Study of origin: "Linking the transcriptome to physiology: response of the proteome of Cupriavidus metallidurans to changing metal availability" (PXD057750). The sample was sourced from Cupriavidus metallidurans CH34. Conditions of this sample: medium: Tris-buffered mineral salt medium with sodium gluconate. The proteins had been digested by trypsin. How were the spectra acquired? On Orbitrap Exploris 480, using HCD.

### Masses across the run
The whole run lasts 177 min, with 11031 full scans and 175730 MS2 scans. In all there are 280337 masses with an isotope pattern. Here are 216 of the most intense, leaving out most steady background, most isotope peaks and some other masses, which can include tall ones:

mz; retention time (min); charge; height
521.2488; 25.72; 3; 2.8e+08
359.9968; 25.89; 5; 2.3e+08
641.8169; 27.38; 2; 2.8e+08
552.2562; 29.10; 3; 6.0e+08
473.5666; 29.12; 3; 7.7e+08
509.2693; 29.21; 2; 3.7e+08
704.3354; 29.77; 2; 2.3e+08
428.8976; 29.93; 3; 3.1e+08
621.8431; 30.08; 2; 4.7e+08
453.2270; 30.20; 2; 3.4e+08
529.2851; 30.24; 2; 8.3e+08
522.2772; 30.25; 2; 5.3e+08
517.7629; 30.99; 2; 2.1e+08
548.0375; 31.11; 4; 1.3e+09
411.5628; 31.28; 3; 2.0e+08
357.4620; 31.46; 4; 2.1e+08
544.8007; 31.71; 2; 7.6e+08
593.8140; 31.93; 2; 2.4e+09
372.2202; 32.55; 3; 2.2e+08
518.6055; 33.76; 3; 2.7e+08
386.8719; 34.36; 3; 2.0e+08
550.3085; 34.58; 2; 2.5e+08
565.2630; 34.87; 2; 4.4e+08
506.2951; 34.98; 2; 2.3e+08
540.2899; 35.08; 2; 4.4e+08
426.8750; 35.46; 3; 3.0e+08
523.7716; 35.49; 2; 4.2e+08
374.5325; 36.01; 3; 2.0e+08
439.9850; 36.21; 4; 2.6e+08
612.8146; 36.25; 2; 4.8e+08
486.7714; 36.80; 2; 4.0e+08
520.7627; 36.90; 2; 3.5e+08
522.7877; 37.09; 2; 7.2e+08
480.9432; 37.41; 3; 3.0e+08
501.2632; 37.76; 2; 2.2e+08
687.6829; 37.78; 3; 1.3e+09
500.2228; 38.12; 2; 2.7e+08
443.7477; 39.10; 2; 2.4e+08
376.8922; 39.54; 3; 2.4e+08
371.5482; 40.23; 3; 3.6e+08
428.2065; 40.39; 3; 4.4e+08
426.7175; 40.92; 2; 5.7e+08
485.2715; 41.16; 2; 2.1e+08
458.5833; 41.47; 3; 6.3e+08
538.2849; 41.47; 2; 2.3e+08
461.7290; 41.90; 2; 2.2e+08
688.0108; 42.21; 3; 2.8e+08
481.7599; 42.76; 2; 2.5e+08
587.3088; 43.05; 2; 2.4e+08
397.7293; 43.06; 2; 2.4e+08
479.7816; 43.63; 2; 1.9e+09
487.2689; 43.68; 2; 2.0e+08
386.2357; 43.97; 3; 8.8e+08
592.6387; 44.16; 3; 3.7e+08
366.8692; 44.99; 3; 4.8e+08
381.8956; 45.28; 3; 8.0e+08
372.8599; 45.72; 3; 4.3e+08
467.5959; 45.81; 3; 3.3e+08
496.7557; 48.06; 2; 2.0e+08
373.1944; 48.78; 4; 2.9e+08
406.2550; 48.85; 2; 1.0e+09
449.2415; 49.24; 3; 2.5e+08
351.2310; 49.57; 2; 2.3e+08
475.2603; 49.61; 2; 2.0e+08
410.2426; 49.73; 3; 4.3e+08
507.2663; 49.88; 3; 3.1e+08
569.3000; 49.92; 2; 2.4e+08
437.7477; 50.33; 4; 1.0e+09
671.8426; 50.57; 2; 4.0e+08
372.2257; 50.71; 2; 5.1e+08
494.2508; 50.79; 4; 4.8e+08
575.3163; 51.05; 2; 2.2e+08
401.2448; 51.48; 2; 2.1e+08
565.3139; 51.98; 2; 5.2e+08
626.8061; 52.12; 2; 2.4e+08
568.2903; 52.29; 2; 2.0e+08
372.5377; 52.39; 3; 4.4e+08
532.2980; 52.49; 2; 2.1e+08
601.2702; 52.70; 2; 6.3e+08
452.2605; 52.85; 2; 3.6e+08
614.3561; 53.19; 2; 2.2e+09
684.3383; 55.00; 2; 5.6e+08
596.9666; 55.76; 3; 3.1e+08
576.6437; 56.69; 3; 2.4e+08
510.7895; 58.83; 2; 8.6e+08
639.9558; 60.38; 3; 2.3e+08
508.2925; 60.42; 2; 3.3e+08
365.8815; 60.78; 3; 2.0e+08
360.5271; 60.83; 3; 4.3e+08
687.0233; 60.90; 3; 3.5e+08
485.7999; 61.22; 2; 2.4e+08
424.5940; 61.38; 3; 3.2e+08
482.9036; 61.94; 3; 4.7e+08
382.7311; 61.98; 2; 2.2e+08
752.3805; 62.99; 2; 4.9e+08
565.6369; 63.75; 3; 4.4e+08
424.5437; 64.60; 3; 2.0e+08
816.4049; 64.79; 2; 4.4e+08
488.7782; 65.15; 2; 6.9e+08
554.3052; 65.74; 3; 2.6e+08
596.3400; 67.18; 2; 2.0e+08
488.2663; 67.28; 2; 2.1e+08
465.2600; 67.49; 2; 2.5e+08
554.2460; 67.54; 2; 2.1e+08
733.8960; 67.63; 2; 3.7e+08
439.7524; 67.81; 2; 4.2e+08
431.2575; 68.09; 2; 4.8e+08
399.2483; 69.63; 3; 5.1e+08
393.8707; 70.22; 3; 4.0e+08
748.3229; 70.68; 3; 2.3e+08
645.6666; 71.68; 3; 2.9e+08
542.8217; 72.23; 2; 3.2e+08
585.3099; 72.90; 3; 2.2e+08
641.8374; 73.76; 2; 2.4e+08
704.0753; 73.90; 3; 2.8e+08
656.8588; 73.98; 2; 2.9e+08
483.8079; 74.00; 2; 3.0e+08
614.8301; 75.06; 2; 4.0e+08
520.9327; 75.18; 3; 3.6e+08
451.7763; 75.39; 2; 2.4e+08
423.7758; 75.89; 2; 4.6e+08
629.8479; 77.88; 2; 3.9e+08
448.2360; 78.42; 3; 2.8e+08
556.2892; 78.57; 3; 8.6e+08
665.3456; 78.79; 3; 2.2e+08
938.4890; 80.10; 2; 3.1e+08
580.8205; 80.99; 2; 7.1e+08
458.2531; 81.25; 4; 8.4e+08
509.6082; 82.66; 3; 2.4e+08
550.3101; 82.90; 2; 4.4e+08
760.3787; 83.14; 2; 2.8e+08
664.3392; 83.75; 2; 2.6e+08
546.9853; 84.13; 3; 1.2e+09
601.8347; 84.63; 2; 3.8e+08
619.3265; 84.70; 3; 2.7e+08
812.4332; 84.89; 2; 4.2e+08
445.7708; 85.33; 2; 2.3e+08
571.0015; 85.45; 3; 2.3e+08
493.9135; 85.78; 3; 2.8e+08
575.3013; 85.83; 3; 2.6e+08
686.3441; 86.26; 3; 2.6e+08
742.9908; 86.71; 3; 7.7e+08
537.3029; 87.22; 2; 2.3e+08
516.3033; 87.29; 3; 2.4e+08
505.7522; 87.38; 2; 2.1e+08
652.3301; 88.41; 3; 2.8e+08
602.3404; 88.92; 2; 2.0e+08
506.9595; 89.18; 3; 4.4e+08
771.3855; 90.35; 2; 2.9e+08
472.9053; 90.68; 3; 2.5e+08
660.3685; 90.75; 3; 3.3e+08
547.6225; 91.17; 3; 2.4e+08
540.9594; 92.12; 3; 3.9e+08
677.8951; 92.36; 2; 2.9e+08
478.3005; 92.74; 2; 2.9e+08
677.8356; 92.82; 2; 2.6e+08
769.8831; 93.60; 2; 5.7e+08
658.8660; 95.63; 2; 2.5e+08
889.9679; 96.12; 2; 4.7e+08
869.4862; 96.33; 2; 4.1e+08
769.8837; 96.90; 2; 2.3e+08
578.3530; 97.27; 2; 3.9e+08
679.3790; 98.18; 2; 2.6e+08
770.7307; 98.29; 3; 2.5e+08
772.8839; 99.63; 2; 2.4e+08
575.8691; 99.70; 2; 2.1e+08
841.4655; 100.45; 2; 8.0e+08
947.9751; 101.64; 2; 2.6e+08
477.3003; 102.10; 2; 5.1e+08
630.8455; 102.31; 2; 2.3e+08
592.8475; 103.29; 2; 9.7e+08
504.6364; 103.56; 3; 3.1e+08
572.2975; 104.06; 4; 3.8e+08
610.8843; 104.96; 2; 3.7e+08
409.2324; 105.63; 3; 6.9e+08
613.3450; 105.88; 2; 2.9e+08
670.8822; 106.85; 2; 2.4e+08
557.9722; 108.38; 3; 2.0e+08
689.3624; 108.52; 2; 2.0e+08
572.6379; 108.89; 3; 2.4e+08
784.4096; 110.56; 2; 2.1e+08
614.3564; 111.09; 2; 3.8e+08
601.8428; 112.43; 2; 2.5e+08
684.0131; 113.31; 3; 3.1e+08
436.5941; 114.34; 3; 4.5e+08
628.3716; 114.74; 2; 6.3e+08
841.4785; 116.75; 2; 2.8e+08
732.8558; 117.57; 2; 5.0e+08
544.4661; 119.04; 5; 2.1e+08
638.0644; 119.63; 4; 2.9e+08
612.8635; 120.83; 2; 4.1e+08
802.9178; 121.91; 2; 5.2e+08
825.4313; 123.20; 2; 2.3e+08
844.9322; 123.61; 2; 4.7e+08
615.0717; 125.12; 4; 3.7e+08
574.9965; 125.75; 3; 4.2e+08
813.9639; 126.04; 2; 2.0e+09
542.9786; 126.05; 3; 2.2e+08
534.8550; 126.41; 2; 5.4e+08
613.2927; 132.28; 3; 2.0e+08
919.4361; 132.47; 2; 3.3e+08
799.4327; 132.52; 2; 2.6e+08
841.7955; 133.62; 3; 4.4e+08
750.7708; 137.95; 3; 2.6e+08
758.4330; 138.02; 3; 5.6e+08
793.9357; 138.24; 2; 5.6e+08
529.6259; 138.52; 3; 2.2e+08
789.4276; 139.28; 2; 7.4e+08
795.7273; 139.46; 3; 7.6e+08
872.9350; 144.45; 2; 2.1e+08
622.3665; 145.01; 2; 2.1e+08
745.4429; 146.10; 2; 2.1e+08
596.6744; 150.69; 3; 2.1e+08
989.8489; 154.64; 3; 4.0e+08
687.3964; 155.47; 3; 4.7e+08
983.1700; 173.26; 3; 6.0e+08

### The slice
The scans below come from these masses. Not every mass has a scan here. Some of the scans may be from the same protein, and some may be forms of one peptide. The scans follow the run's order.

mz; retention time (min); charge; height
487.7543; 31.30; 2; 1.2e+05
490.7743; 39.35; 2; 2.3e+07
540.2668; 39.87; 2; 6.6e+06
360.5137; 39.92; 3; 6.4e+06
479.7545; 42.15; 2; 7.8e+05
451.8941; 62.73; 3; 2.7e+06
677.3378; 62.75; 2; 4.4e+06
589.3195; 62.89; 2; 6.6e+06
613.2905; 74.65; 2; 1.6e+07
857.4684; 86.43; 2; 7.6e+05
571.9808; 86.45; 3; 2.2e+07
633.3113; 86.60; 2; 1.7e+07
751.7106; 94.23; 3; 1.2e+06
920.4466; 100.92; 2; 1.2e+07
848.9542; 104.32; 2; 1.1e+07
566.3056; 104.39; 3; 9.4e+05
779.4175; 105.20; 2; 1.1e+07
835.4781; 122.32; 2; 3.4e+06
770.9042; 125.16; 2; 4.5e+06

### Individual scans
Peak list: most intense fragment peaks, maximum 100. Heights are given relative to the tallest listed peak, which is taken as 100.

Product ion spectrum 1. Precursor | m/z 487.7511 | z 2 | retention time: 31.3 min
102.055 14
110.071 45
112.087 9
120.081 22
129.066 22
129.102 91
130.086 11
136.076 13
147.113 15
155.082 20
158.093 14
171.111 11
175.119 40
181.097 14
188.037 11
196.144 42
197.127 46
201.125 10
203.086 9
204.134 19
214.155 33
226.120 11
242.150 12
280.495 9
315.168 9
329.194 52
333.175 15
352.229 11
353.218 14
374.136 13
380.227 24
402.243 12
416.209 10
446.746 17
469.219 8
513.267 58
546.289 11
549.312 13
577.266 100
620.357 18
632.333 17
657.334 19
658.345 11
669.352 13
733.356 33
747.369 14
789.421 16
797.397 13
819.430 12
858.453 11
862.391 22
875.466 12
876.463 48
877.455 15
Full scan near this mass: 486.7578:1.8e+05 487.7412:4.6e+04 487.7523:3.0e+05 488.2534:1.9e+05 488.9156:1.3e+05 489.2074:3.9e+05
Leading candidate: QIGVPM[Oxidation]EGK
Confidence in the match: almost certain
Source protein: Uncharacterized YceI-like periplasmic protein (Rmet_2954, Q1LJ49)
Fragment matches: 102.055 -> Imm-E; 129.102 -> y1-18; 130.086 -> y1-17; 147.113 -> y1; 204.134 -> y2; 214.155 -> a2; 242.150 -> b2; 315.168 -> y3-18; 333.175 -> y3; 374.136 -> internal PM[Oxidation]E; 380.227 -> b4-18; 513.267 -> y5-64; 577.266 -> y5; 669.352 -> y7-64; 733.356 -> y7

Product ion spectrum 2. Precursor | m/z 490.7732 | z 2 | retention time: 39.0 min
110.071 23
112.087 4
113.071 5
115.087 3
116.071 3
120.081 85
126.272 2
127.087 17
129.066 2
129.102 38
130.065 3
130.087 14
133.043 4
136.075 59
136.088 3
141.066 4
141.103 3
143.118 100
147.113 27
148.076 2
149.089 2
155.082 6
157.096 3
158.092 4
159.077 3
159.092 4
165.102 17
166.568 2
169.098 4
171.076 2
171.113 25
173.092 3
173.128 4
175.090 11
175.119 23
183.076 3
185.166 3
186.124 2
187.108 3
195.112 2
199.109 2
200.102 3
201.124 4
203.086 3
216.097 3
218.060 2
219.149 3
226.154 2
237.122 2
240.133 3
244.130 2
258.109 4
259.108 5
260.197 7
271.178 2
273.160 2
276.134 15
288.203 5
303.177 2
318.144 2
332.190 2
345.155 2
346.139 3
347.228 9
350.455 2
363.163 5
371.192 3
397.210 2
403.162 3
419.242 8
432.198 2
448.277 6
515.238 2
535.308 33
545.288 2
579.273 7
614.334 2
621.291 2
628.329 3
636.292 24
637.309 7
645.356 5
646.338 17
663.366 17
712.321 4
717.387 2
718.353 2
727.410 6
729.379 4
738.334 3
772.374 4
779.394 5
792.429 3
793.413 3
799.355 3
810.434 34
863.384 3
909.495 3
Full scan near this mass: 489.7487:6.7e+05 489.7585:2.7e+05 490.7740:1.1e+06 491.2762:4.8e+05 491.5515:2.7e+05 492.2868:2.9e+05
Leading candidate: AVFQSTSIK
Confidence in the match: almost certain
Source protein: Uncharacterized YceI-like periplasmic protein (Rmet_2954, Q1LJ49)
Fragment matches: 120.081 -> Imm-F; 129.102 -> y1-18; 130.087 -> y1-17; 143.118 -> a2; 147.113 -> y1; 171.113 -> b2; 173.128 -> internal SI-28; 201.124 -> internal SI; 216.097 -> internal QS; 260.197 -> y2; 276.134 -> internal FQ; 332.190 -> y6^2; 345.155 -> internal FQS-18; 347.228 -> y3; 363.163 -> internal FQS; 397.210 -> y7-17^2; 448.277 -> y4; 535.308 -> y5; 645.356 -> y6-18; 646.338 -> y6-17; 663.366 -> y6; 792.429 -> y7-18; 793.413 -> y7-17; 810.434 -> y7; 909.495 -> y8

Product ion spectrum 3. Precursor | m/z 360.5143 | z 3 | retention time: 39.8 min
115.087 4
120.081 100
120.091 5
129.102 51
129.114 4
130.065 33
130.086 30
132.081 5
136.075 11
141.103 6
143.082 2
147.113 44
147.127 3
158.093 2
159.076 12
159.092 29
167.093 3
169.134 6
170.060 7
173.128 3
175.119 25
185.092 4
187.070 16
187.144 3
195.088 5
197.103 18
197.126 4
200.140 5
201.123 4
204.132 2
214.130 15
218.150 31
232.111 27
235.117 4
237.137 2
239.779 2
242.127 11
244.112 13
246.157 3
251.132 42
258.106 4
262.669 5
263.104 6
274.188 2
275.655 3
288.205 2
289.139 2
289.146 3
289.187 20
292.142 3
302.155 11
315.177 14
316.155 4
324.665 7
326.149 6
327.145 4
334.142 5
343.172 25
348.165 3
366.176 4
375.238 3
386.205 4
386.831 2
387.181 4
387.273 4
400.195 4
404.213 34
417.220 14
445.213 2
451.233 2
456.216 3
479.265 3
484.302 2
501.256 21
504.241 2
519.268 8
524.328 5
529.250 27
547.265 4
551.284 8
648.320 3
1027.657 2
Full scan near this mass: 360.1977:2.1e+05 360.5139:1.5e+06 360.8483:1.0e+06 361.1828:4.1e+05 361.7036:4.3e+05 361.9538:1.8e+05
Leading candidate: GREWFDAAK
Confidence in the match: almost certain
Source protein: Uncharacterized YceI-like periplasmic protein (Rmet_2954, Q1LJ49)
Fragment matches: 115.087 -> internal AA-28; 120.081 -> Imm-F; 129.102 -> y1-18; 129.114 -> Imm-R; 130.086 -> y1-17; 143.082 -> internal AA; 147.113 -> y1; 159.076 -> internal DA-28; 159.092 -> Imm-W; 187.070 -> internal DA; 197.103 -> b2-17; 200.140 -> y2-18; 201.123 -> y2-17; 214.130 -> b2; 218.150 -> y2; 258.106 -> internal DAA; 263.104 -> internal FD; 289.187 -> y3; 315.177 -> a3; 326.149 -> b3-17; 334.142 -> internal FDA; 343.172 -> b3; 386.205 -> y4-18; 404.213 -> y4; 501.256 -> a4; 529.250 -> b4; 551.284 -> y5

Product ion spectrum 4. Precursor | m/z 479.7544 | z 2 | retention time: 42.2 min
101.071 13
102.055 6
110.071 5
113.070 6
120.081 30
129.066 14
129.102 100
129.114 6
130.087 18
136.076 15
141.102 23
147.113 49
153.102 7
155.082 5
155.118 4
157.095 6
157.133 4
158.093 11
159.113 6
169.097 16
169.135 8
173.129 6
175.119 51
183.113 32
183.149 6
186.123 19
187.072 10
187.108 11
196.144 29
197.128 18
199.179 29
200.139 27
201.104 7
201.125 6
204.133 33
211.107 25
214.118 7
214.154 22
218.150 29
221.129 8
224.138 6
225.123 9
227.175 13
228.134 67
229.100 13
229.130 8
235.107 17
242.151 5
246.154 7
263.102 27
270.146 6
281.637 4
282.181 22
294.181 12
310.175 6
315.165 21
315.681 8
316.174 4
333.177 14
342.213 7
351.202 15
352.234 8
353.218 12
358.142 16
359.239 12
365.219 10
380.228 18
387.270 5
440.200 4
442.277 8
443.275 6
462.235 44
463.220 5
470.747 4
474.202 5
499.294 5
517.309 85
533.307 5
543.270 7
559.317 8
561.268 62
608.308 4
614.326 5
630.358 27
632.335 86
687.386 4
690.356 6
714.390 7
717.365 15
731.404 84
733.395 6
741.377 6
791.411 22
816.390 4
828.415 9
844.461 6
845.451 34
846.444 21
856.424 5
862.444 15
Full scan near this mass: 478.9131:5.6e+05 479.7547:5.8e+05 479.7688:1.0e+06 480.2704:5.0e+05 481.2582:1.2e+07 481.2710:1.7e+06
Against scan 1, this peptide measures about 15.99 Da lighter. Recurring here: scan 1's b2, y1, y2 and y3. Shifted by that mass: scan 1's y5 to 561.268, y7 to 717.365.
Leading candidate: QIGVPMEGK
Confidence in the match: almost certain
Source protein: Uncharacterized YceI-like periplasmic protein (Rmet_2954, Q1LJ49)
Fragment matches: 101.071 -> a1; 102.055 -> Imm-E; 129.102 -> y1-18; 130.087 -> y1-17; 147.113 -> y1; 186.123 -> y2-18; 187.108 -> y2-17; 204.133 -> y2; 214.154 -> a2; 224.138 -> b2-18; 225.123 -> b2-17; 242.151 -> b2; 315.165 -> y3-18; 333.177 -> y3; 380.228 -> b4-18; 470.747 -> precursor-18^2; 543.270 -> y5-18; 561.268 -> y5; 717.365 -> y7
Likely also present: LNVDGTIAR, 2+, precursor 479.77. Ions: 175.119 -> y1; 228.134 -> b2; 246.154 -> y2; 359.239 -> y3; 517.309 -> y5; 632.335 -> y6; 731.404 -> y7; 845.451 -> y8

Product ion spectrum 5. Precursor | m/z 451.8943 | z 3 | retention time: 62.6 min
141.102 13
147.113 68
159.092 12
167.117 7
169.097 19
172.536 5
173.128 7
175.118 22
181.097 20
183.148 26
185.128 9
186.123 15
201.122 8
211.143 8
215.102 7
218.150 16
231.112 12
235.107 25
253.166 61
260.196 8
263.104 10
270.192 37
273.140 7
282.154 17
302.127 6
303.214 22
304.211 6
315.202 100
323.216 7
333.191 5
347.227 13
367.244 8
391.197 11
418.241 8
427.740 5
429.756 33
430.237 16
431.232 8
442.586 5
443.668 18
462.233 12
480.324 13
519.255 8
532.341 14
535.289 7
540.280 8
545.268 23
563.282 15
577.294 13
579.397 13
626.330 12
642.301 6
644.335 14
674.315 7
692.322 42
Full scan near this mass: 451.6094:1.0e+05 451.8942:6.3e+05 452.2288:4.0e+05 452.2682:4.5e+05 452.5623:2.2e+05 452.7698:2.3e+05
Leading candidate: KFDATVDFDPAK
Confidence in the match: almost certain
Source protein: Uncharacterized YceI-like periplasmic protein (Rmet_2954, Q1LJ49)
Fragment matches: 147.113 -> y1; 201.122 -> y2-17; 218.150 -> y2; 273.140 -> b5-18^2; 315.202 -> y3; 391.197 -> b3; 462.233 -> b4; 535.289 -> a5; 545.268 -> b5-18; 563.282 -> b5; 577.294 -> y5; 644.335 -> b6-18; 674.315 -> y6-18; 692.322 -> y6

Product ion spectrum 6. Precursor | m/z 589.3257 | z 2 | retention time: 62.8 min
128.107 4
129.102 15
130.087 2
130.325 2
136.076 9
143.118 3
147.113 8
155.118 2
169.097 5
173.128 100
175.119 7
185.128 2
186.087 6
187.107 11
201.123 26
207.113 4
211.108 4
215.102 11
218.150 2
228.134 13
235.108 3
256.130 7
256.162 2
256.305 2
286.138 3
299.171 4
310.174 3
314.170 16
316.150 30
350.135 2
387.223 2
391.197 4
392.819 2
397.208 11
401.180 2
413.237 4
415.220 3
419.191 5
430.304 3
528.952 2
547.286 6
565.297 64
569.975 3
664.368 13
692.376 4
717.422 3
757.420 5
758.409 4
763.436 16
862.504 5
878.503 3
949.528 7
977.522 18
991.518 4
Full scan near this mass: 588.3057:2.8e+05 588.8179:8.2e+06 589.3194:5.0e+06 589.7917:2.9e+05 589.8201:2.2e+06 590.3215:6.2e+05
Leading candidate: TVDVVVPASYK
Confidence in the match: almost certain
Source protein: Uncharacterized YceI-like periplasmic protein (Rmet_2954, Q1LJ49)
Fragment matches: 129.102 -> y1-18; 130.087 -> y1-17; 136.076 -> Imm-Y; 147.113 -> y1; 169.097 -> internal PA; 173.128 -> a2; 187.107 -> internal VD-28; 201.123 -> b2; 215.102 -> internal VD; 256.130 -> internal PAS; 310.174 -> y2; 314.170 -> internal VDV; 316.150 -> b3; 387.223 -> a4; 397.208 -> y3; 413.237 -> internal VDVV; 415.220 -> b4; 419.191 -> internal PASY; 547.286 -> y5-18; 565.297 -> y5; 664.368 -> y6; 763.436 -> y7; 862.504 -> y8; 977.522 -> y9

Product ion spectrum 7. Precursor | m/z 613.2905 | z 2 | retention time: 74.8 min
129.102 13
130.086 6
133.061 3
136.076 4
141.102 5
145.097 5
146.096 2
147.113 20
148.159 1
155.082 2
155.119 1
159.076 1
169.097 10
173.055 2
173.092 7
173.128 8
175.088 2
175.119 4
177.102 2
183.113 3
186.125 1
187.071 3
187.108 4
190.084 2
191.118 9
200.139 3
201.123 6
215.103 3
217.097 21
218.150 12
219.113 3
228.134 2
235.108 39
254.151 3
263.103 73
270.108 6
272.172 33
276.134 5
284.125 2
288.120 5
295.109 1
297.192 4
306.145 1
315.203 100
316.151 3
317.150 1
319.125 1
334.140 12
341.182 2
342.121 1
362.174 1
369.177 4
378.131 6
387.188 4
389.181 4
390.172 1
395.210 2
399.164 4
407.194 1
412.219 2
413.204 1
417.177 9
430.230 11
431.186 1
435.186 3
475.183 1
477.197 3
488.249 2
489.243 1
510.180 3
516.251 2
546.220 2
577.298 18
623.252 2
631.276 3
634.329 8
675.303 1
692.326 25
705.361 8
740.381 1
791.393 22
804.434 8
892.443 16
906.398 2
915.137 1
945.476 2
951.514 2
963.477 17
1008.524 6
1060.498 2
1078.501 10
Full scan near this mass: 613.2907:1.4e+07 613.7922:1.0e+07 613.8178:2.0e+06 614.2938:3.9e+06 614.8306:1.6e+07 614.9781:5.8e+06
Relative to scan 5, this peptide measures about 128.09 Da lighter. Shared peaks include that scan's y1, y2, y3, y5 and y6. Moved by the same mass: scan 5's b3 to 263.103 (b2 here), b4 to 334.140 (b3 here), b5 to 435.186 (b4 here).
Leading candidate: FDATVDFDPAK
Confidence in the match: almost certain
Source protein: Uncharacterized YceI-like periplasmic protein (Rmet_2954, Q1LJ49)
Fragment matches: 129.102 -> y1-18; 130.086 -> y1-17; 141.102 -> internal PA-28; 145.097 -> internal AT-28; 147.113 -> y1; 155.082 -> internal AT-18; 159.076 -> internal DA-28; 169.097 -> internal PA; 173.092 -> internal AT; 187.071 -> internal DA; 187.108 -> internal VD-28; 200.139 -> y2-18; 201.123 -> y2-17; 215.103 -> internal VD; 218.150 -> y2; 235.108 -> a2; 263.103 -> b2; 270.108 -> internal DAT-18; 284.125 -> internal DPA; 288.120 -> internal DAT; 297.192 -> y3-18; 306.145 -> a3; 315.203 -> y3; 316.151 -> internal TVD; 334.140 -> b3; 362.174 -> internal VDF; 378.131 -> internal DFD; 387.188 -> internal DATV; 407.194 -> a4; 412.219 -> y4-18; 413.204 -> y4-17; 417.177 -> b4-18; 430.230 -> y4; 435.186 -> b4; 475.183 -> internal DFDP; 477.197 -> internal VDFD; 577.298 -> y5; 631.276 -> b6-18; 675.303 -> y6-17; 692.326 -> y6; 791.393 -> y7; 892.443 -> y8; 963.477 -> y9; 1060.498 -> y10-18; 1078.501 -> y10

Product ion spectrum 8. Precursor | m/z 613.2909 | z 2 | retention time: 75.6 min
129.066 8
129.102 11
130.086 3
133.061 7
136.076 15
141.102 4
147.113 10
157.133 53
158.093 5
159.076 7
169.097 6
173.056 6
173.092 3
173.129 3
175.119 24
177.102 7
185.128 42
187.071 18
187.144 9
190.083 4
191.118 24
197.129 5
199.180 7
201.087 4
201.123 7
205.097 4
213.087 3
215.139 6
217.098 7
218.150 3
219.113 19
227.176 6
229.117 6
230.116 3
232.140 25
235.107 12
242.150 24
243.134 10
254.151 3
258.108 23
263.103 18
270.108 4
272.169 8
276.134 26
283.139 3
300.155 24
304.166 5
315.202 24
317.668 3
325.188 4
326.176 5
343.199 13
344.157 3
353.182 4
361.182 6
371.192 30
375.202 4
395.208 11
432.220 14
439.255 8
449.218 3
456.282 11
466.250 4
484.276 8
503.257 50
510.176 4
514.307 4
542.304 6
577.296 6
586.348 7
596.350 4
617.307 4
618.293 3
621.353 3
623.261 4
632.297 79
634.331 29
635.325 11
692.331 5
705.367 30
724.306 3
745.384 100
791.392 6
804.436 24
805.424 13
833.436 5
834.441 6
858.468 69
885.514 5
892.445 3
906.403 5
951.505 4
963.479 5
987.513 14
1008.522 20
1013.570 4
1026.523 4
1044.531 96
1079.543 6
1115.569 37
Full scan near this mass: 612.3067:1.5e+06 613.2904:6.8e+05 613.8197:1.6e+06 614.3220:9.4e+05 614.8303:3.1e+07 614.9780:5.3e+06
Same precursor as scan 7. The peaks in common include that scan's y1, y2, y3, y5, y6, y7, y8 and y9.
Leading candidate: FDATVDFDPAK
Confidence in the match: highly likely
Source protein: Uncharacterized YceI-like periplasmic protein (Rmet_2954, Q1LJ49)
Fragment matches: 129.102 -> y1-18; 130.086 -> y1-17; 147.113 -> y1; 201.123 -> y2-17; 218.150 -> y2; 235.107 -> a2; 263.103 -> b2; 315.202 -> y3; 577.296 -> y5; 692.331 -> y6; 791.392 -> y7; 892.445 -> y8; 963.479 -> y9
Likely also present: FAGFVAPAYQR, 2+, precursor 613.82. Ions: 175.119 -> y1; 219.113 -> b2; 276.134 -> b3; 634.331 -> y5; 705.367 -> y6; 804.436 -> y7; 951.505 -> y8; 1008.522 -> y9

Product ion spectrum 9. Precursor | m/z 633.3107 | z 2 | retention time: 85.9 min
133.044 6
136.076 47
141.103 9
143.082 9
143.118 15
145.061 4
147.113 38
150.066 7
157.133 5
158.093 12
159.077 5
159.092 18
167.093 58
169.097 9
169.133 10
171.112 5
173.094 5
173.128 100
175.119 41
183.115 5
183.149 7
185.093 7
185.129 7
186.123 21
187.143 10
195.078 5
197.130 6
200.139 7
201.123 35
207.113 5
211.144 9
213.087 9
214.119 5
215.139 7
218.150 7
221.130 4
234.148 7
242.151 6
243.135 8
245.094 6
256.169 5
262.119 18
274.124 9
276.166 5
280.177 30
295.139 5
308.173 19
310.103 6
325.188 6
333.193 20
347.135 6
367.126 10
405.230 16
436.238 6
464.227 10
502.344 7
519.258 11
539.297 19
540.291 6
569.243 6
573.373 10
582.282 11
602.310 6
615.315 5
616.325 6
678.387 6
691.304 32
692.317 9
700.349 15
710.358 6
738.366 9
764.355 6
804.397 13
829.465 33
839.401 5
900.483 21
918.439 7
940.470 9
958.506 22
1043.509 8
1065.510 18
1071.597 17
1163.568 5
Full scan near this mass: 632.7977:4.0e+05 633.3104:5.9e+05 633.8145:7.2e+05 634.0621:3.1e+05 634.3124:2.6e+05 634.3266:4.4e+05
Leading candidate: TVFNIGDGEWK
Confidence in the match: almost certain
Source protein: Uncharacterized YceI-like periplasmic protein (Rmet_2954, Q1LJ49)
Fragment matches: 147.113 -> y1; 159.092 -> Imm-W; 173.128 -> a2; 183.115 -> b2-18; 201.123 -> b2; 333.193 -> y2; 519.258 -> y4; 615.315 -> b6-17; 691.304 -> y6; 804.397 -> b8; 918.439 -> y8; 1065.510 -> y9

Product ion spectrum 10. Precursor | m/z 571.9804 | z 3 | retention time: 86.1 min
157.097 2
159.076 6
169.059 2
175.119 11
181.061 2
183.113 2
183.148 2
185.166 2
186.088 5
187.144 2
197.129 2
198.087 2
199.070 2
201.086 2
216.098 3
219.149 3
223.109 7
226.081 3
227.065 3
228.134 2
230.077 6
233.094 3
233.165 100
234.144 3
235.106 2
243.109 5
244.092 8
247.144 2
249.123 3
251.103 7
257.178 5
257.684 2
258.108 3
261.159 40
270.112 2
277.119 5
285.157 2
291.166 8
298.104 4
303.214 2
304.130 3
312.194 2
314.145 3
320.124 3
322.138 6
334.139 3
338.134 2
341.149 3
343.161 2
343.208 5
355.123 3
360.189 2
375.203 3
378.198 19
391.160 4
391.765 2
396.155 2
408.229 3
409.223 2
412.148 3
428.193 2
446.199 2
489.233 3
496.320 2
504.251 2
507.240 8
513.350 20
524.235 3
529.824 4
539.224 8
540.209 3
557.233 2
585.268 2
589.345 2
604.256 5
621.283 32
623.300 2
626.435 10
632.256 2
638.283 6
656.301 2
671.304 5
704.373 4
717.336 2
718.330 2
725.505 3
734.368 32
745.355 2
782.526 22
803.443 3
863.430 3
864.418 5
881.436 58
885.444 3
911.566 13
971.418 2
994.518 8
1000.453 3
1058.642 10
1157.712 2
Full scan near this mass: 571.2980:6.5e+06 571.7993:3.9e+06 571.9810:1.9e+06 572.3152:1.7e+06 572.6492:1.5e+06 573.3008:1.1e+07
Leading candidate: QDAGGQVFEGVLPIKR
Confidence in the match: almost certain
Source protein: Uncharacterized YceI-like periplasmic protein (Rmet_2954, Q1LJ49)
Fragment matches: 175.119 -> y1; 186.088 -> internal AGG; 216.098 -> a2; 226.081 -> b2-18; 227.065 -> b2-17; 243.109 -> internal GGQ; 244.092 -> b2; 257.178 -> y4^2; 285.157 -> internal GQV; 298.104 -> b3-17; 303.214 -> y2; 314.145 -> internal AGGQ; 334.139 -> internal FEG; 355.123 -> b4-17; 375.203 -> internal QVF; 391.765 -> y7^2; 412.148 -> b5-17; 496.320 -> y4-17; 513.350 -> y4; 529.824 -> y9^2; 539.224 -> b6-18; 540.209 -> b6-17; 557.233 -> b6; 626.435 -> y5; 638.283 -> b7-18; 656.301 -> b7; 725.505 -> y6; 782.526 -> y7; 911.566 -> y8; 971.418 -> b10-18; 1058.642 -> y9; 1157.712 -> y10
Likely also present: FLFLNESGSK, 2+, precursor 571.30. Ions: 234.144 -> y2; 261.159 -> b2; 291.166 -> y3; 378.198 -> y4; 408.229 -> b3; 507.240 -> y5; 621.283 -> y6; 734.368 -> y7; 881.436 -> y8; 994.518 -> y9

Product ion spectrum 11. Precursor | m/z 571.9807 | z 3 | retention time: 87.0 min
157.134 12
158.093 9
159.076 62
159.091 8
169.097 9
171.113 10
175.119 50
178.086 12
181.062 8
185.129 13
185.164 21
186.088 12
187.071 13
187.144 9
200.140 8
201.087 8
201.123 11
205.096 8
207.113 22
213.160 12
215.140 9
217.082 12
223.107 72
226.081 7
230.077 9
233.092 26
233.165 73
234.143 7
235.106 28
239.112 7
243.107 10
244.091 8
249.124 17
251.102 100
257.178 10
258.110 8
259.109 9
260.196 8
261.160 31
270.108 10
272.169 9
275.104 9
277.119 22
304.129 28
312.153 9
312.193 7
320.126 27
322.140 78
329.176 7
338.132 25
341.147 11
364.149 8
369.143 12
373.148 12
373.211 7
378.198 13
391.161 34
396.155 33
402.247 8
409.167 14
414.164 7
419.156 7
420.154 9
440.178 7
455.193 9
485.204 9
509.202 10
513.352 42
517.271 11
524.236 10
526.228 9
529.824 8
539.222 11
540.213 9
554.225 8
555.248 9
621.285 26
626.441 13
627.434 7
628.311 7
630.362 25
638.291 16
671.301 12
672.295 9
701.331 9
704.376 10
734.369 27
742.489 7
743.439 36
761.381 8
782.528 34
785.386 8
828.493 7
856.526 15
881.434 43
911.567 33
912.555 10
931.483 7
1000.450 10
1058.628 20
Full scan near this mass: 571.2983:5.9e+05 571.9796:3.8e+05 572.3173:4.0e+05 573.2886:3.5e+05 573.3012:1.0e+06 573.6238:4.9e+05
The same precursor as scan 10. The peaks in common include that scan's y1, y4, y4^2, y5, y7, y8, y9 and y9^2.
Leading candidate: QDAGGQVFEGVLPIKR
Confidence in the match: highly likely
Source protein: Uncharacterized YceI-like periplasmic protein (Rmet_2954, Q1LJ49)
Fragment matches: 158.093 -> y1-17; 175.119 -> y1; 200.140 -> y3-17^2; 226.081 -> b2-18; 244.091 -> b2; 257.178 -> y4^2; 513.352 -> y4; 529.824 -> y9^2; 539.222 -> b6-18; 540.213 -> b6-17; 626.441 -> y5; 638.291 -> b7-18; 782.528 -> y7; 911.567 -> y8; 1058.628 -> y9
Likely also present: FLFLNESGSK, 2+, precursor 571.30. Ions: 234.143 -> y2; 261.160 -> b2; 378.198 -> y4; 621.285 -> y6; 734.369 -> y7; 881.434 -> y8

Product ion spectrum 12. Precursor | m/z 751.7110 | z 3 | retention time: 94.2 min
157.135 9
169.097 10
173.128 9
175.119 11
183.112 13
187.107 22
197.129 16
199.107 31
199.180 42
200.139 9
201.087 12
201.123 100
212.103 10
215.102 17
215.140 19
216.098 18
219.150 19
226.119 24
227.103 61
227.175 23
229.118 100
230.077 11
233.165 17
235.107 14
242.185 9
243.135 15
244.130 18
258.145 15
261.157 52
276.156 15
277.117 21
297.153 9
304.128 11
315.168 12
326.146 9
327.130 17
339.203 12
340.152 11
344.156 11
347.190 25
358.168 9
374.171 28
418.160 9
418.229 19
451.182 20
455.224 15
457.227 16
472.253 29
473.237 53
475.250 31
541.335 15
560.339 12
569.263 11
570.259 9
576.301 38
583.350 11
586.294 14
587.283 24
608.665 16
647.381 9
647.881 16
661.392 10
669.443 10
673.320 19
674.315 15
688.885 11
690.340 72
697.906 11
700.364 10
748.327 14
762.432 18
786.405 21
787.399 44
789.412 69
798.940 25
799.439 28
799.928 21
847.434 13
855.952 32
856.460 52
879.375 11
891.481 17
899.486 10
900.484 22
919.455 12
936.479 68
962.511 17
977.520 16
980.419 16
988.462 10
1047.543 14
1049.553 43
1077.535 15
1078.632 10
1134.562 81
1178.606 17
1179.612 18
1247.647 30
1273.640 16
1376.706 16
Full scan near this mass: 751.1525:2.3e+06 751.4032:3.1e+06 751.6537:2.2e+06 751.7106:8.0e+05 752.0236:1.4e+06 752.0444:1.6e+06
Leading candidate: VEIDVSSFEIGDAETTKEVK[Carbamidomethyl]
Confidence in the match: about even
Other possibilities: VEIDVSSFEIGDAETTK[Carbamidomethyl]EVK [less likely]
These differ only in where the modification sits.
Source protein: Uncharacterized YceI-like periplasmic protein (Rmet_2954, Q1LJ49), if the peptide is right
Fragment matches under the best match: 187.107 -> y1-17; 201.123 -> a2; 229.118 -> b2; 451.182 -> internal SSFE; 457.227 -> b4; 560.339 -> y4; 661.392 -> y5; 762.432 -> y6; 891.481 -> y7; 962.511 -> y8; 988.462 -> b9-18; 1077.535 -> y9; 1134.562 -> y10; 1247.647 -> y11; 1376.706 -> y12

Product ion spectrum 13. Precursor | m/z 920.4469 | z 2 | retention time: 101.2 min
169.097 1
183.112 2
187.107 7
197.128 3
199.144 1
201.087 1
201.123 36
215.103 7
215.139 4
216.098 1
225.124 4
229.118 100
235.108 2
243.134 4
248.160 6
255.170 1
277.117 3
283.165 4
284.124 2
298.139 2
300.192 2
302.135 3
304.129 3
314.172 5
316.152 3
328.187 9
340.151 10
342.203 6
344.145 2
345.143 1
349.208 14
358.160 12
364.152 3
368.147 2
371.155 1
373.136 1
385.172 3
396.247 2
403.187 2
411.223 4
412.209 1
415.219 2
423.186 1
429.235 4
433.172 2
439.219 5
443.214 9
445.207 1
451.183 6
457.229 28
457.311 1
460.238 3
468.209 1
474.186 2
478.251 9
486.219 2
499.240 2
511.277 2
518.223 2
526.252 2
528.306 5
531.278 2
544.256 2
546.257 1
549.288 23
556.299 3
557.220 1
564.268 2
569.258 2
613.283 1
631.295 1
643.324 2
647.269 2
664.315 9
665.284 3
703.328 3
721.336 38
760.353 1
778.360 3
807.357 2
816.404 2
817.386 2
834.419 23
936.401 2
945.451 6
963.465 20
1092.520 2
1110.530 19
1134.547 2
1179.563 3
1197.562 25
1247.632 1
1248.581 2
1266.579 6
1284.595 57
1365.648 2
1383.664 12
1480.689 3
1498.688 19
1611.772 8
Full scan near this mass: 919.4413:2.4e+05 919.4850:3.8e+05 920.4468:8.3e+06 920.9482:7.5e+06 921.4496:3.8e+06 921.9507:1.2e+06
Leading candidate: VEIDVSSFEIGDAETTK
Confidence in the match: almost certain
Source protein: Uncharacterized YceI-like periplasmic protein (Rmet_2954, Q1LJ49)
Fragment matches: 169.097 -> internal VS-18; 187.107 -> internal VS; 201.087 -> internal AE; 201.123 -> a2; 215.103 -> internal DV; 215.139 -> internal EI-28; 225.124 -> internal EI-18; 229.118 -> b2; 235.108 -> internal SF; 243.134 -> internal EI; 248.160 -> y2; 277.117 -> internal FE; 284.124 -> internal DVS-18; 302.135 -> internal DVS; 328.187 -> internal IDV; 340.151 -> internal EID-18; 342.203 -> b3; 349.208 -> y3; 358.160 -> internal EID; 364.152 -> internal SFE; 373.136 -> internal GDAE; 415.219 -> internal IDVS; 429.235 -> a4; 439.219 -> b4-18; 451.183 -> internal SSFE; 457.229 -> b4; 460.238 -> y4-18; 478.251 -> y4; 528.306 -> a5; 531.278 -> y5-18; 549.288 -> y5; 556.299 -> b5; 643.324 -> b6; 664.315 -> y6; 703.328 -> y7-18; 721.336 -> y7; 816.404 -> y8-18; 817.386 -> y8-17; 834.419 -> y8; 945.451 -> y9-18; 963.465 -> y9; 1092.520 -> y10-18; 1110.530 -> y10; 1197.562 -> y11; 1266.579 -> y12-18; 1284.595 -> y12; 1365.648 -> y13-18; 1383.664 -> y13; 1480.689 -> y14-18; 1498.688 -> y14; 1611.772 -> y15

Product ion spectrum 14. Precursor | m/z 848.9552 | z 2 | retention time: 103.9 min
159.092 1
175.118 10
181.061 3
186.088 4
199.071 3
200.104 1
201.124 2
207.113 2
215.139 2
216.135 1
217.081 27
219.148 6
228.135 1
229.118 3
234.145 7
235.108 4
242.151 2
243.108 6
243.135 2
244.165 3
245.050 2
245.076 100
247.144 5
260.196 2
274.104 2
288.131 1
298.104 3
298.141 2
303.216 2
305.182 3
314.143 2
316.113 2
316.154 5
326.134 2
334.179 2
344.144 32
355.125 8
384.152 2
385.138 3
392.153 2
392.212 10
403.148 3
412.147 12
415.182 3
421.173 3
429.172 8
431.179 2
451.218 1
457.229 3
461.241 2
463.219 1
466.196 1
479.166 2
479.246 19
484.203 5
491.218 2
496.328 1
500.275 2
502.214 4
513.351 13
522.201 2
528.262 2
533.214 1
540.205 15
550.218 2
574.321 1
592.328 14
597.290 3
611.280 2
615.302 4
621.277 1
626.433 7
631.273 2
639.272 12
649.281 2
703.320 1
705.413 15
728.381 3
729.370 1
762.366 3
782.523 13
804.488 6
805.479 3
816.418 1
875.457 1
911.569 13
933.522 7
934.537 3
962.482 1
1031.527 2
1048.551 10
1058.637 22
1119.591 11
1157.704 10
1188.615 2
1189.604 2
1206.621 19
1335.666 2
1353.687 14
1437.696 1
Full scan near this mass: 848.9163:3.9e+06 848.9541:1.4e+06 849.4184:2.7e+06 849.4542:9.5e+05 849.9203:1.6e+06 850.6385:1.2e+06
Relative to scan 10, this peptide measures about 17.02 Da lighter. Recurring here: that scan's y1, y2, y4, y5, y7, y8, y9 and y10. Moved by the same mass: that scan's b6 to 540.205, b7 to 639.272.
Leading candidate: [Gln->pyro-Glu]-QDAGGQVFEGVLPIKR
Confidence in the match: almost certain
Source protein: Uncharacterized YceI-like periplasmic protein (Rmet_2954, Q1LJ49)
Fragment matches: 175.118 -> y1; 186.088 -> internal AGG; 199.071 -> a2; 243.108 -> internal GGQ; 298.104 -> b3; 303.216 -> y2; 355.125 -> b4; 384.152 -> a5; 412.147 -> b5; 496.328 -> y4-17; 513.351 -> y4; 540.205 -> b6; 611.280 -> a7; 626.433 -> y5; 639.272 -> b7; 782.523 -> y7; 911.569 -> y8; 1058.637 -> y9; 1157.704 -> y10

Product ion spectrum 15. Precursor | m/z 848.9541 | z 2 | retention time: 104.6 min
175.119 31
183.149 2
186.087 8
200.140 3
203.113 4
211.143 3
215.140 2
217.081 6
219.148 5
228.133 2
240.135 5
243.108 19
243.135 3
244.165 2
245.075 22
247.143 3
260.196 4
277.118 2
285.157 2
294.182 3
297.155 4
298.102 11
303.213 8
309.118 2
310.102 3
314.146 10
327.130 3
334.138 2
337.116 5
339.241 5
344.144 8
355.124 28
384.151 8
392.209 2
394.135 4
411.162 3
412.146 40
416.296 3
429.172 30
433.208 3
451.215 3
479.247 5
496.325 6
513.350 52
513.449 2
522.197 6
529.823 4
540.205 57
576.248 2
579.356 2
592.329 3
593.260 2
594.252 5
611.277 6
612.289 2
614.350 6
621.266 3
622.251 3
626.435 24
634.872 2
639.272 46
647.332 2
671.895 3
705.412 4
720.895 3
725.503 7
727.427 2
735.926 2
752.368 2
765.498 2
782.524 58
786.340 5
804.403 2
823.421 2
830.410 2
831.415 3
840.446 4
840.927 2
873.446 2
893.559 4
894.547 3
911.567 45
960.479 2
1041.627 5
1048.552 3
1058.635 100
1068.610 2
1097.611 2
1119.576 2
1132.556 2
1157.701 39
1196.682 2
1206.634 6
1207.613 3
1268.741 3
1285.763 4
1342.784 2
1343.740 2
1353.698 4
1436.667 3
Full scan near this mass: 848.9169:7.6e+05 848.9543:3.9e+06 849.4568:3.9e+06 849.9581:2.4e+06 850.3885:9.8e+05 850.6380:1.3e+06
Same precursor as scan 14. Shared peaks include that scan's y1, y2, y4, y5, y7, y8, y9 and y10.
Leading candidate: [Gln->pyro-Glu]-QDAGGQVFEGVLPIKR
Confidence in the match: almost certain
Source protein: Uncharacterized YceI-like periplasmic protein (Rmet_2954, Q1LJ49)
Fragment matches: 175.119 -> y1; 183.149 -> internal LP-28; 186.087 -> internal GQ; 200.140 -> internal QV-28; 211.143 -> internal LP; 219.148 -> internal VF-28; 228.133 -> internal QV; 243.108 -> internal GGQ; 247.143 -> internal VF; 277.118 -> internal FE; 285.157 -> internal GQV; 298.102 -> b3; 303.213 -> y2; 314.146 -> internal AGGQ; 327.130 -> a4; 334.138 -> internal FEG; 337.116 -> b4-18; 339.241 -> internal PIK; 355.124 -> b4; 384.151 -> a5; 394.135 -> b5-18; 412.146 -> b5; 416.296 -> y3; 433.208 -> internal VFEG; 496.325 -> y4-17; 513.350 -> y4; 522.197 -> b6-18; 529.823 -> y9^2; 540.205 -> b6; 579.356 -> y10^2; 611.277 -> a7; 621.266 -> b7-18; 622.251 -> b7-17; 626.435 -> y5; 634.872 -> y11-17^2; 639.272 -> b7; 671.895 -> y12^2; 725.503 -> y6; 735.926 -> y14^2; 765.498 -> y7-17; 782.524 -> y7; 786.340 -> b8; 840.446 -> precursor-17^2; 893.559 -> y8-18; 894.547 -> y8-17; 911.567 -> y8; 1058.635 -> y9; 1157.701 -> y10; 1268.741 -> y11-17; 1285.763 -> y11; 1342.784 -> y12

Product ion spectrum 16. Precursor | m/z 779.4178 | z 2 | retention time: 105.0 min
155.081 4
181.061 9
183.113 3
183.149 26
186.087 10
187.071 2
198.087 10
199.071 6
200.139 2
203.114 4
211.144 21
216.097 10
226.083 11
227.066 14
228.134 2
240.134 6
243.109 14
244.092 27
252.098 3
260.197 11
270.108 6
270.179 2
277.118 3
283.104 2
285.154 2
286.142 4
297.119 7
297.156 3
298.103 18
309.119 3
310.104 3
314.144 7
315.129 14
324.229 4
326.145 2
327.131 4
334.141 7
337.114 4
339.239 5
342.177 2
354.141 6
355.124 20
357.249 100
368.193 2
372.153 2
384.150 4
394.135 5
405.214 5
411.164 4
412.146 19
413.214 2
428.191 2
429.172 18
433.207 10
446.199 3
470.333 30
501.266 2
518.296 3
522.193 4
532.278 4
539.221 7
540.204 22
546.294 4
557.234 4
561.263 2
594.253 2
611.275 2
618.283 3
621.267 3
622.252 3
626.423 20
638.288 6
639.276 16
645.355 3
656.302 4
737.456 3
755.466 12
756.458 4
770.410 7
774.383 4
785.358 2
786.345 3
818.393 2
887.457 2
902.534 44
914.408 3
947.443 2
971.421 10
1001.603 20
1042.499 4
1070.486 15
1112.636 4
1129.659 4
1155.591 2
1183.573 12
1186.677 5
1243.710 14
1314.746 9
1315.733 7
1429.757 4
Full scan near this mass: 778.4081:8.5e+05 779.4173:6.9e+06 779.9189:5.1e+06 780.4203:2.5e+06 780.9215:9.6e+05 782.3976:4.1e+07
Against scan 10, the neutral mass is about 156.10 Da lighter. Recurring here: scan 10's b2, b6 and b7. Moved by the same mass: that scan's y4 to 357.249 (y3 here), y5 to 470.333 (y4 here), y7 to 626.423 (y6 here), y8 to 755.466 (y7 here), y9 to 902.534 (y8 here).
Leading candidate: QDAGGQVFEGVLPIK
Confidence in the match: almost certain
Source protein: Uncharacterized YceI-like periplasmic protein (Rmet_2954, Q1LJ49)
Fragment matches: 183.149 -> internal LP-28; 186.087 -> internal GQ; 187.071 -> internal DA; 200.139 -> internal QV-28; 211.144 -> internal LP; 216.097 -> a2; 226.083 -> b2-18; 227.066 -> b2-17; 228.134 -> internal QV; 243.109 -> internal GGQ; 244.092 -> b2; 260.197 -> y2; 270.179 -> internal GVL; 277.118 -> internal FE; 285.154 -> internal GQV; 286.142 -> internal EGV; 297.119 -> b3-18; 298.103 -> b3-17; 314.144 -> internal AGGQ; 315.129 -> b3; 324.229 -> internal LPI; 334.141 -> internal FEG; 339.239 -> y3-18; 342.177 -> internal GGQV; 354.141 -> b4-18; 355.124 -> b4-17; 357.249 -> y3; 372.153 -> b4; 411.164 -> b5-18; 412.146 -> b5-17; 429.172 -> b5; 433.207 -> internal VFEG; 470.333 -> y4; 539.221 -> b6-18; 540.204 -> b6-17; 557.234 -> b6; 626.423 -> y6; 638.288 -> b7-18; 639.276 -> b7-17; 656.302 -> b7; 737.456 -> y7-18; 755.466 -> y7; 770.410 -> precursor-18^2; 785.358 -> b8-18; 786.345 -> b8-17; 902.534 -> y8; 914.408 -> b9-18; 971.421 -> b10-18; 1001.603 -> y9; 1070.486 -> b11-18; 1112.636 -> y10-17; 1129.659 -> y10; 1183.573 -> b12-18; 1186.677 -> y11; 1243.710 -> y12; 1314.746 -> y13; 1429.757 -> y14

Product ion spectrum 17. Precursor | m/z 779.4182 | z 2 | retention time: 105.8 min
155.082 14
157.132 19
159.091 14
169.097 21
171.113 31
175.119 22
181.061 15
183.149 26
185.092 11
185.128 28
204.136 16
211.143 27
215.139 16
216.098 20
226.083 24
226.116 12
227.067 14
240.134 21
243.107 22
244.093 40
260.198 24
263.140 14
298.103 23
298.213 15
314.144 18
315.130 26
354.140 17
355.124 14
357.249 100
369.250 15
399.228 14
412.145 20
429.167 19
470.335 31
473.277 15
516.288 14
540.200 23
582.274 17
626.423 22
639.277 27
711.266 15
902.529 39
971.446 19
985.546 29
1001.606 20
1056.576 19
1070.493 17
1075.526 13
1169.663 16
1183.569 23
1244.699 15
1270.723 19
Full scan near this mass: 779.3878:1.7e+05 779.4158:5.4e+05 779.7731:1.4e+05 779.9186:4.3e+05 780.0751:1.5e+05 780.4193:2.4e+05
Same precursor as scan 16. The peaks in common include scan 16's b3, b5, y2, y3, y4, y6, y8 and y9.
Leading candidate: QDAGGQVFEGVLPIK
Confidence in the match: almost certain
Source protein: Uncharacterized YceI-like periplasmic protein (Rmet_2954, Q1LJ49)
Fragment matches: 183.149 -> internal LP-28; 211.143 -> internal LP; 216.098 -> a2; 226.083 -> b2-18; 227.067 -> b2-17; 243.107 -> internal GGQ; 244.093 -> b2; 260.198 -> y2; 298.103 -> b3-17; 314.144 -> internal AGGQ; 315.130 -> b3; 354.140 -> b4-18; 355.124 -> b4-17; 357.249 -> y3; 412.145 -> b5-17; 429.167 -> b5; 470.335 -> y4; 540.200 -> b6-17; 626.423 -> y6; 639.277 -> b7-17; 902.529 -> y8; 1001.606 -> y9; 1070.493 -> b11-18; 1169.663 -> y11-17; 1183.569 -> b12-18

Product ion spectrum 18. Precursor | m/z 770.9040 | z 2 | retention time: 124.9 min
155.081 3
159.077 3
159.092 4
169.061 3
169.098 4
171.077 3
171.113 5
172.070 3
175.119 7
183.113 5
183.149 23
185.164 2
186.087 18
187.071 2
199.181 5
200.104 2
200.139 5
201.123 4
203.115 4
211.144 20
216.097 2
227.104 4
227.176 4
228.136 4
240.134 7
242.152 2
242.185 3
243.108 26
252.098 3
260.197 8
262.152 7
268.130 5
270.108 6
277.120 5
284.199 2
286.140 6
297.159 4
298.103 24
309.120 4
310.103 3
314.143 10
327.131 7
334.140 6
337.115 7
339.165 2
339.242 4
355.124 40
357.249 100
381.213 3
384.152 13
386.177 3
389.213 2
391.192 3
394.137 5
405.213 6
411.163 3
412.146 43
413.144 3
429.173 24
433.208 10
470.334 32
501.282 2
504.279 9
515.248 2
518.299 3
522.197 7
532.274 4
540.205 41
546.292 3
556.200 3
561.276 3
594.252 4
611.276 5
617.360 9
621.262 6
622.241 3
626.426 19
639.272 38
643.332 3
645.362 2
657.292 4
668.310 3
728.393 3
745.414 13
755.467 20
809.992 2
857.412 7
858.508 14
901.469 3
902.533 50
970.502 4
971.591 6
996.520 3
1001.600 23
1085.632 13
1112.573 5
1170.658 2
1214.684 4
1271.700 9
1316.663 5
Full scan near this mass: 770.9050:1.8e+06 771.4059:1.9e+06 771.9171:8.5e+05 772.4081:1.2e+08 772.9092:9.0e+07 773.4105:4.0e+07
Relative to scan 16, this peptide measures about 17.03 Da lighter. The peaks in common include that scan's y2, y3, y4, y6, y7, y8 and y9. Moved by the same mass: that scan's b3 to 298.103, b4 to 355.124, b5 to 412.146, b6 to 540.205, b7 to 639.272.
Leading candidate: [Gln->pyro-Glu]-QDAGGQVFEGVLPIK
Confidence in the match: almost certain
Source protein: Uncharacterized YceI-like periplasmic protein (Rmet_2954, Q1LJ49)
Fragment matches: 159.077 -> internal DA-28; 183.149 -> internal LP-28; 186.087 -> internal GQ; 187.071 -> internal DA; 211.144 -> internal LP; 242.185 -> y2-18; 243.108 -> internal GGQ; 260.197 -> y2; 268.130 -> internal EGV-18; 270.108 -> a3; 277.120 -> internal FE; 286.140 -> internal EGV; 298.103 -> b3; 314.143 -> internal AGGQ; 327.131 -> a4; 334.140 -> internal FEG; 337.115 -> b4-18; 355.124 -> b4; 357.249 -> y3; 384.152 -> a5; 394.137 -> b5-18; 412.146 -> b5; 433.208 -> internal VFEG; 470.334 -> y4; 522.197 -> b6-18; 540.205 -> b6; 611.276 -> a7; 621.262 -> b7-18; 622.241 -> b7-17; 626.426 -> y6; 639.272 -> b7; 755.467 -> y7; 902.533 -> y8; 1001.600 -> y9

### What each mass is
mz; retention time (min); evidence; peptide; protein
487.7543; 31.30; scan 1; QIGVPM[Oxidation]EGK; Uncharacterized YceI-like periplasmic protein (Q1LJ49)
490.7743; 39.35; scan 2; AVFQSTSIK; Uncharacterized YceI-like periplasmic protein (Q1LJ49)
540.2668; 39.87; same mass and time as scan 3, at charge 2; GREWFDAAK; Uncharacterized YceI-like periplasmic protein (Q1LJ49)
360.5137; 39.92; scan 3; GREWFDAAK; Uncharacterized YceI-like periplasmic protein (Q1LJ49)
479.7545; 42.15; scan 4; QIGVPMEGK; Uncharacterized YceI-like periplasmic protein (Q1LJ49)
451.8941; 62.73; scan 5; KFDATVDFDPAK; Uncharacterized YceI-like periplasmic protein (Q1LJ49)
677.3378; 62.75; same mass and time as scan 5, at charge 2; KFDATVDFDPAK; Uncharacterized YceI-like periplasmic protein (Q1LJ49)
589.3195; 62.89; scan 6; TVDVVVPASYK; Uncharacterized YceI-like periplasmic protein (Q1LJ49)
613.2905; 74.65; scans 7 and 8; FDATVDFDPAK; Uncharacterized YceI-like periplasmic protein (Q1LJ49)
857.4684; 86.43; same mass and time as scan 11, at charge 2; QDAGGQVFEGVLPIKR; Uncharacterized YceI-like periplasmic protein (Q1LJ49)
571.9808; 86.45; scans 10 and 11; QDAGGQVFEGVLPIKR; Uncharacterized YceI-like periplasmic protein (Q1LJ49)
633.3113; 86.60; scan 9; TVFNIGDGEWK; Uncharacterized YceI-like periplasmic protein (Q1LJ49)
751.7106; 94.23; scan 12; VEIDVSSFEIGDAETTKEVK[Carbamidomethyl] (only a guess); Uncharacterized YceI-like periplasmic protein (Q1LJ49), if the peptide is right
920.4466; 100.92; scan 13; VEIDVSSFEIGDAETTK; Uncharacterized YceI-like periplasmic protein (Q1LJ49)
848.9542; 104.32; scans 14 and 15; [Gln->pyro-Glu]-QDAGGQVFEGVLPIKR; Uncharacterized YceI-like periplasmic protein (Q1LJ49)
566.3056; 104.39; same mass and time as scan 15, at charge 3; [Gln->pyro-Glu]-QDAGGQVFEGVLPIKR; Uncharacterized YceI-like periplasmic protein (Q1LJ49)
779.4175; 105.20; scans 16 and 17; QDAGGQVFEGVLPIK; Uncharacterized YceI-like periplasmic protein (Q1LJ49)
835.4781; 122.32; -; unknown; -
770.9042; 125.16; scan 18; [Gln->pyro-Glu]-QDAGGQVFEGVLPIK; Uncharacterized YceI-like periplasmic protein (Q1LJ49)

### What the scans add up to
- Scans 1, 2, 3, 4, 5, 6, 7, 8, 9, 10, 11, 13, 14, 15, 16, 17 and 18: 10 peptides of Uncharacterized YceI-like periplasmic protein (Rmet_2954, Q1LJ49). These scans cover residues 43-51, 54-65, 73-89, 93-101, 105-113 and 132-169 of its 191 residues. Scan 12 may belong here too.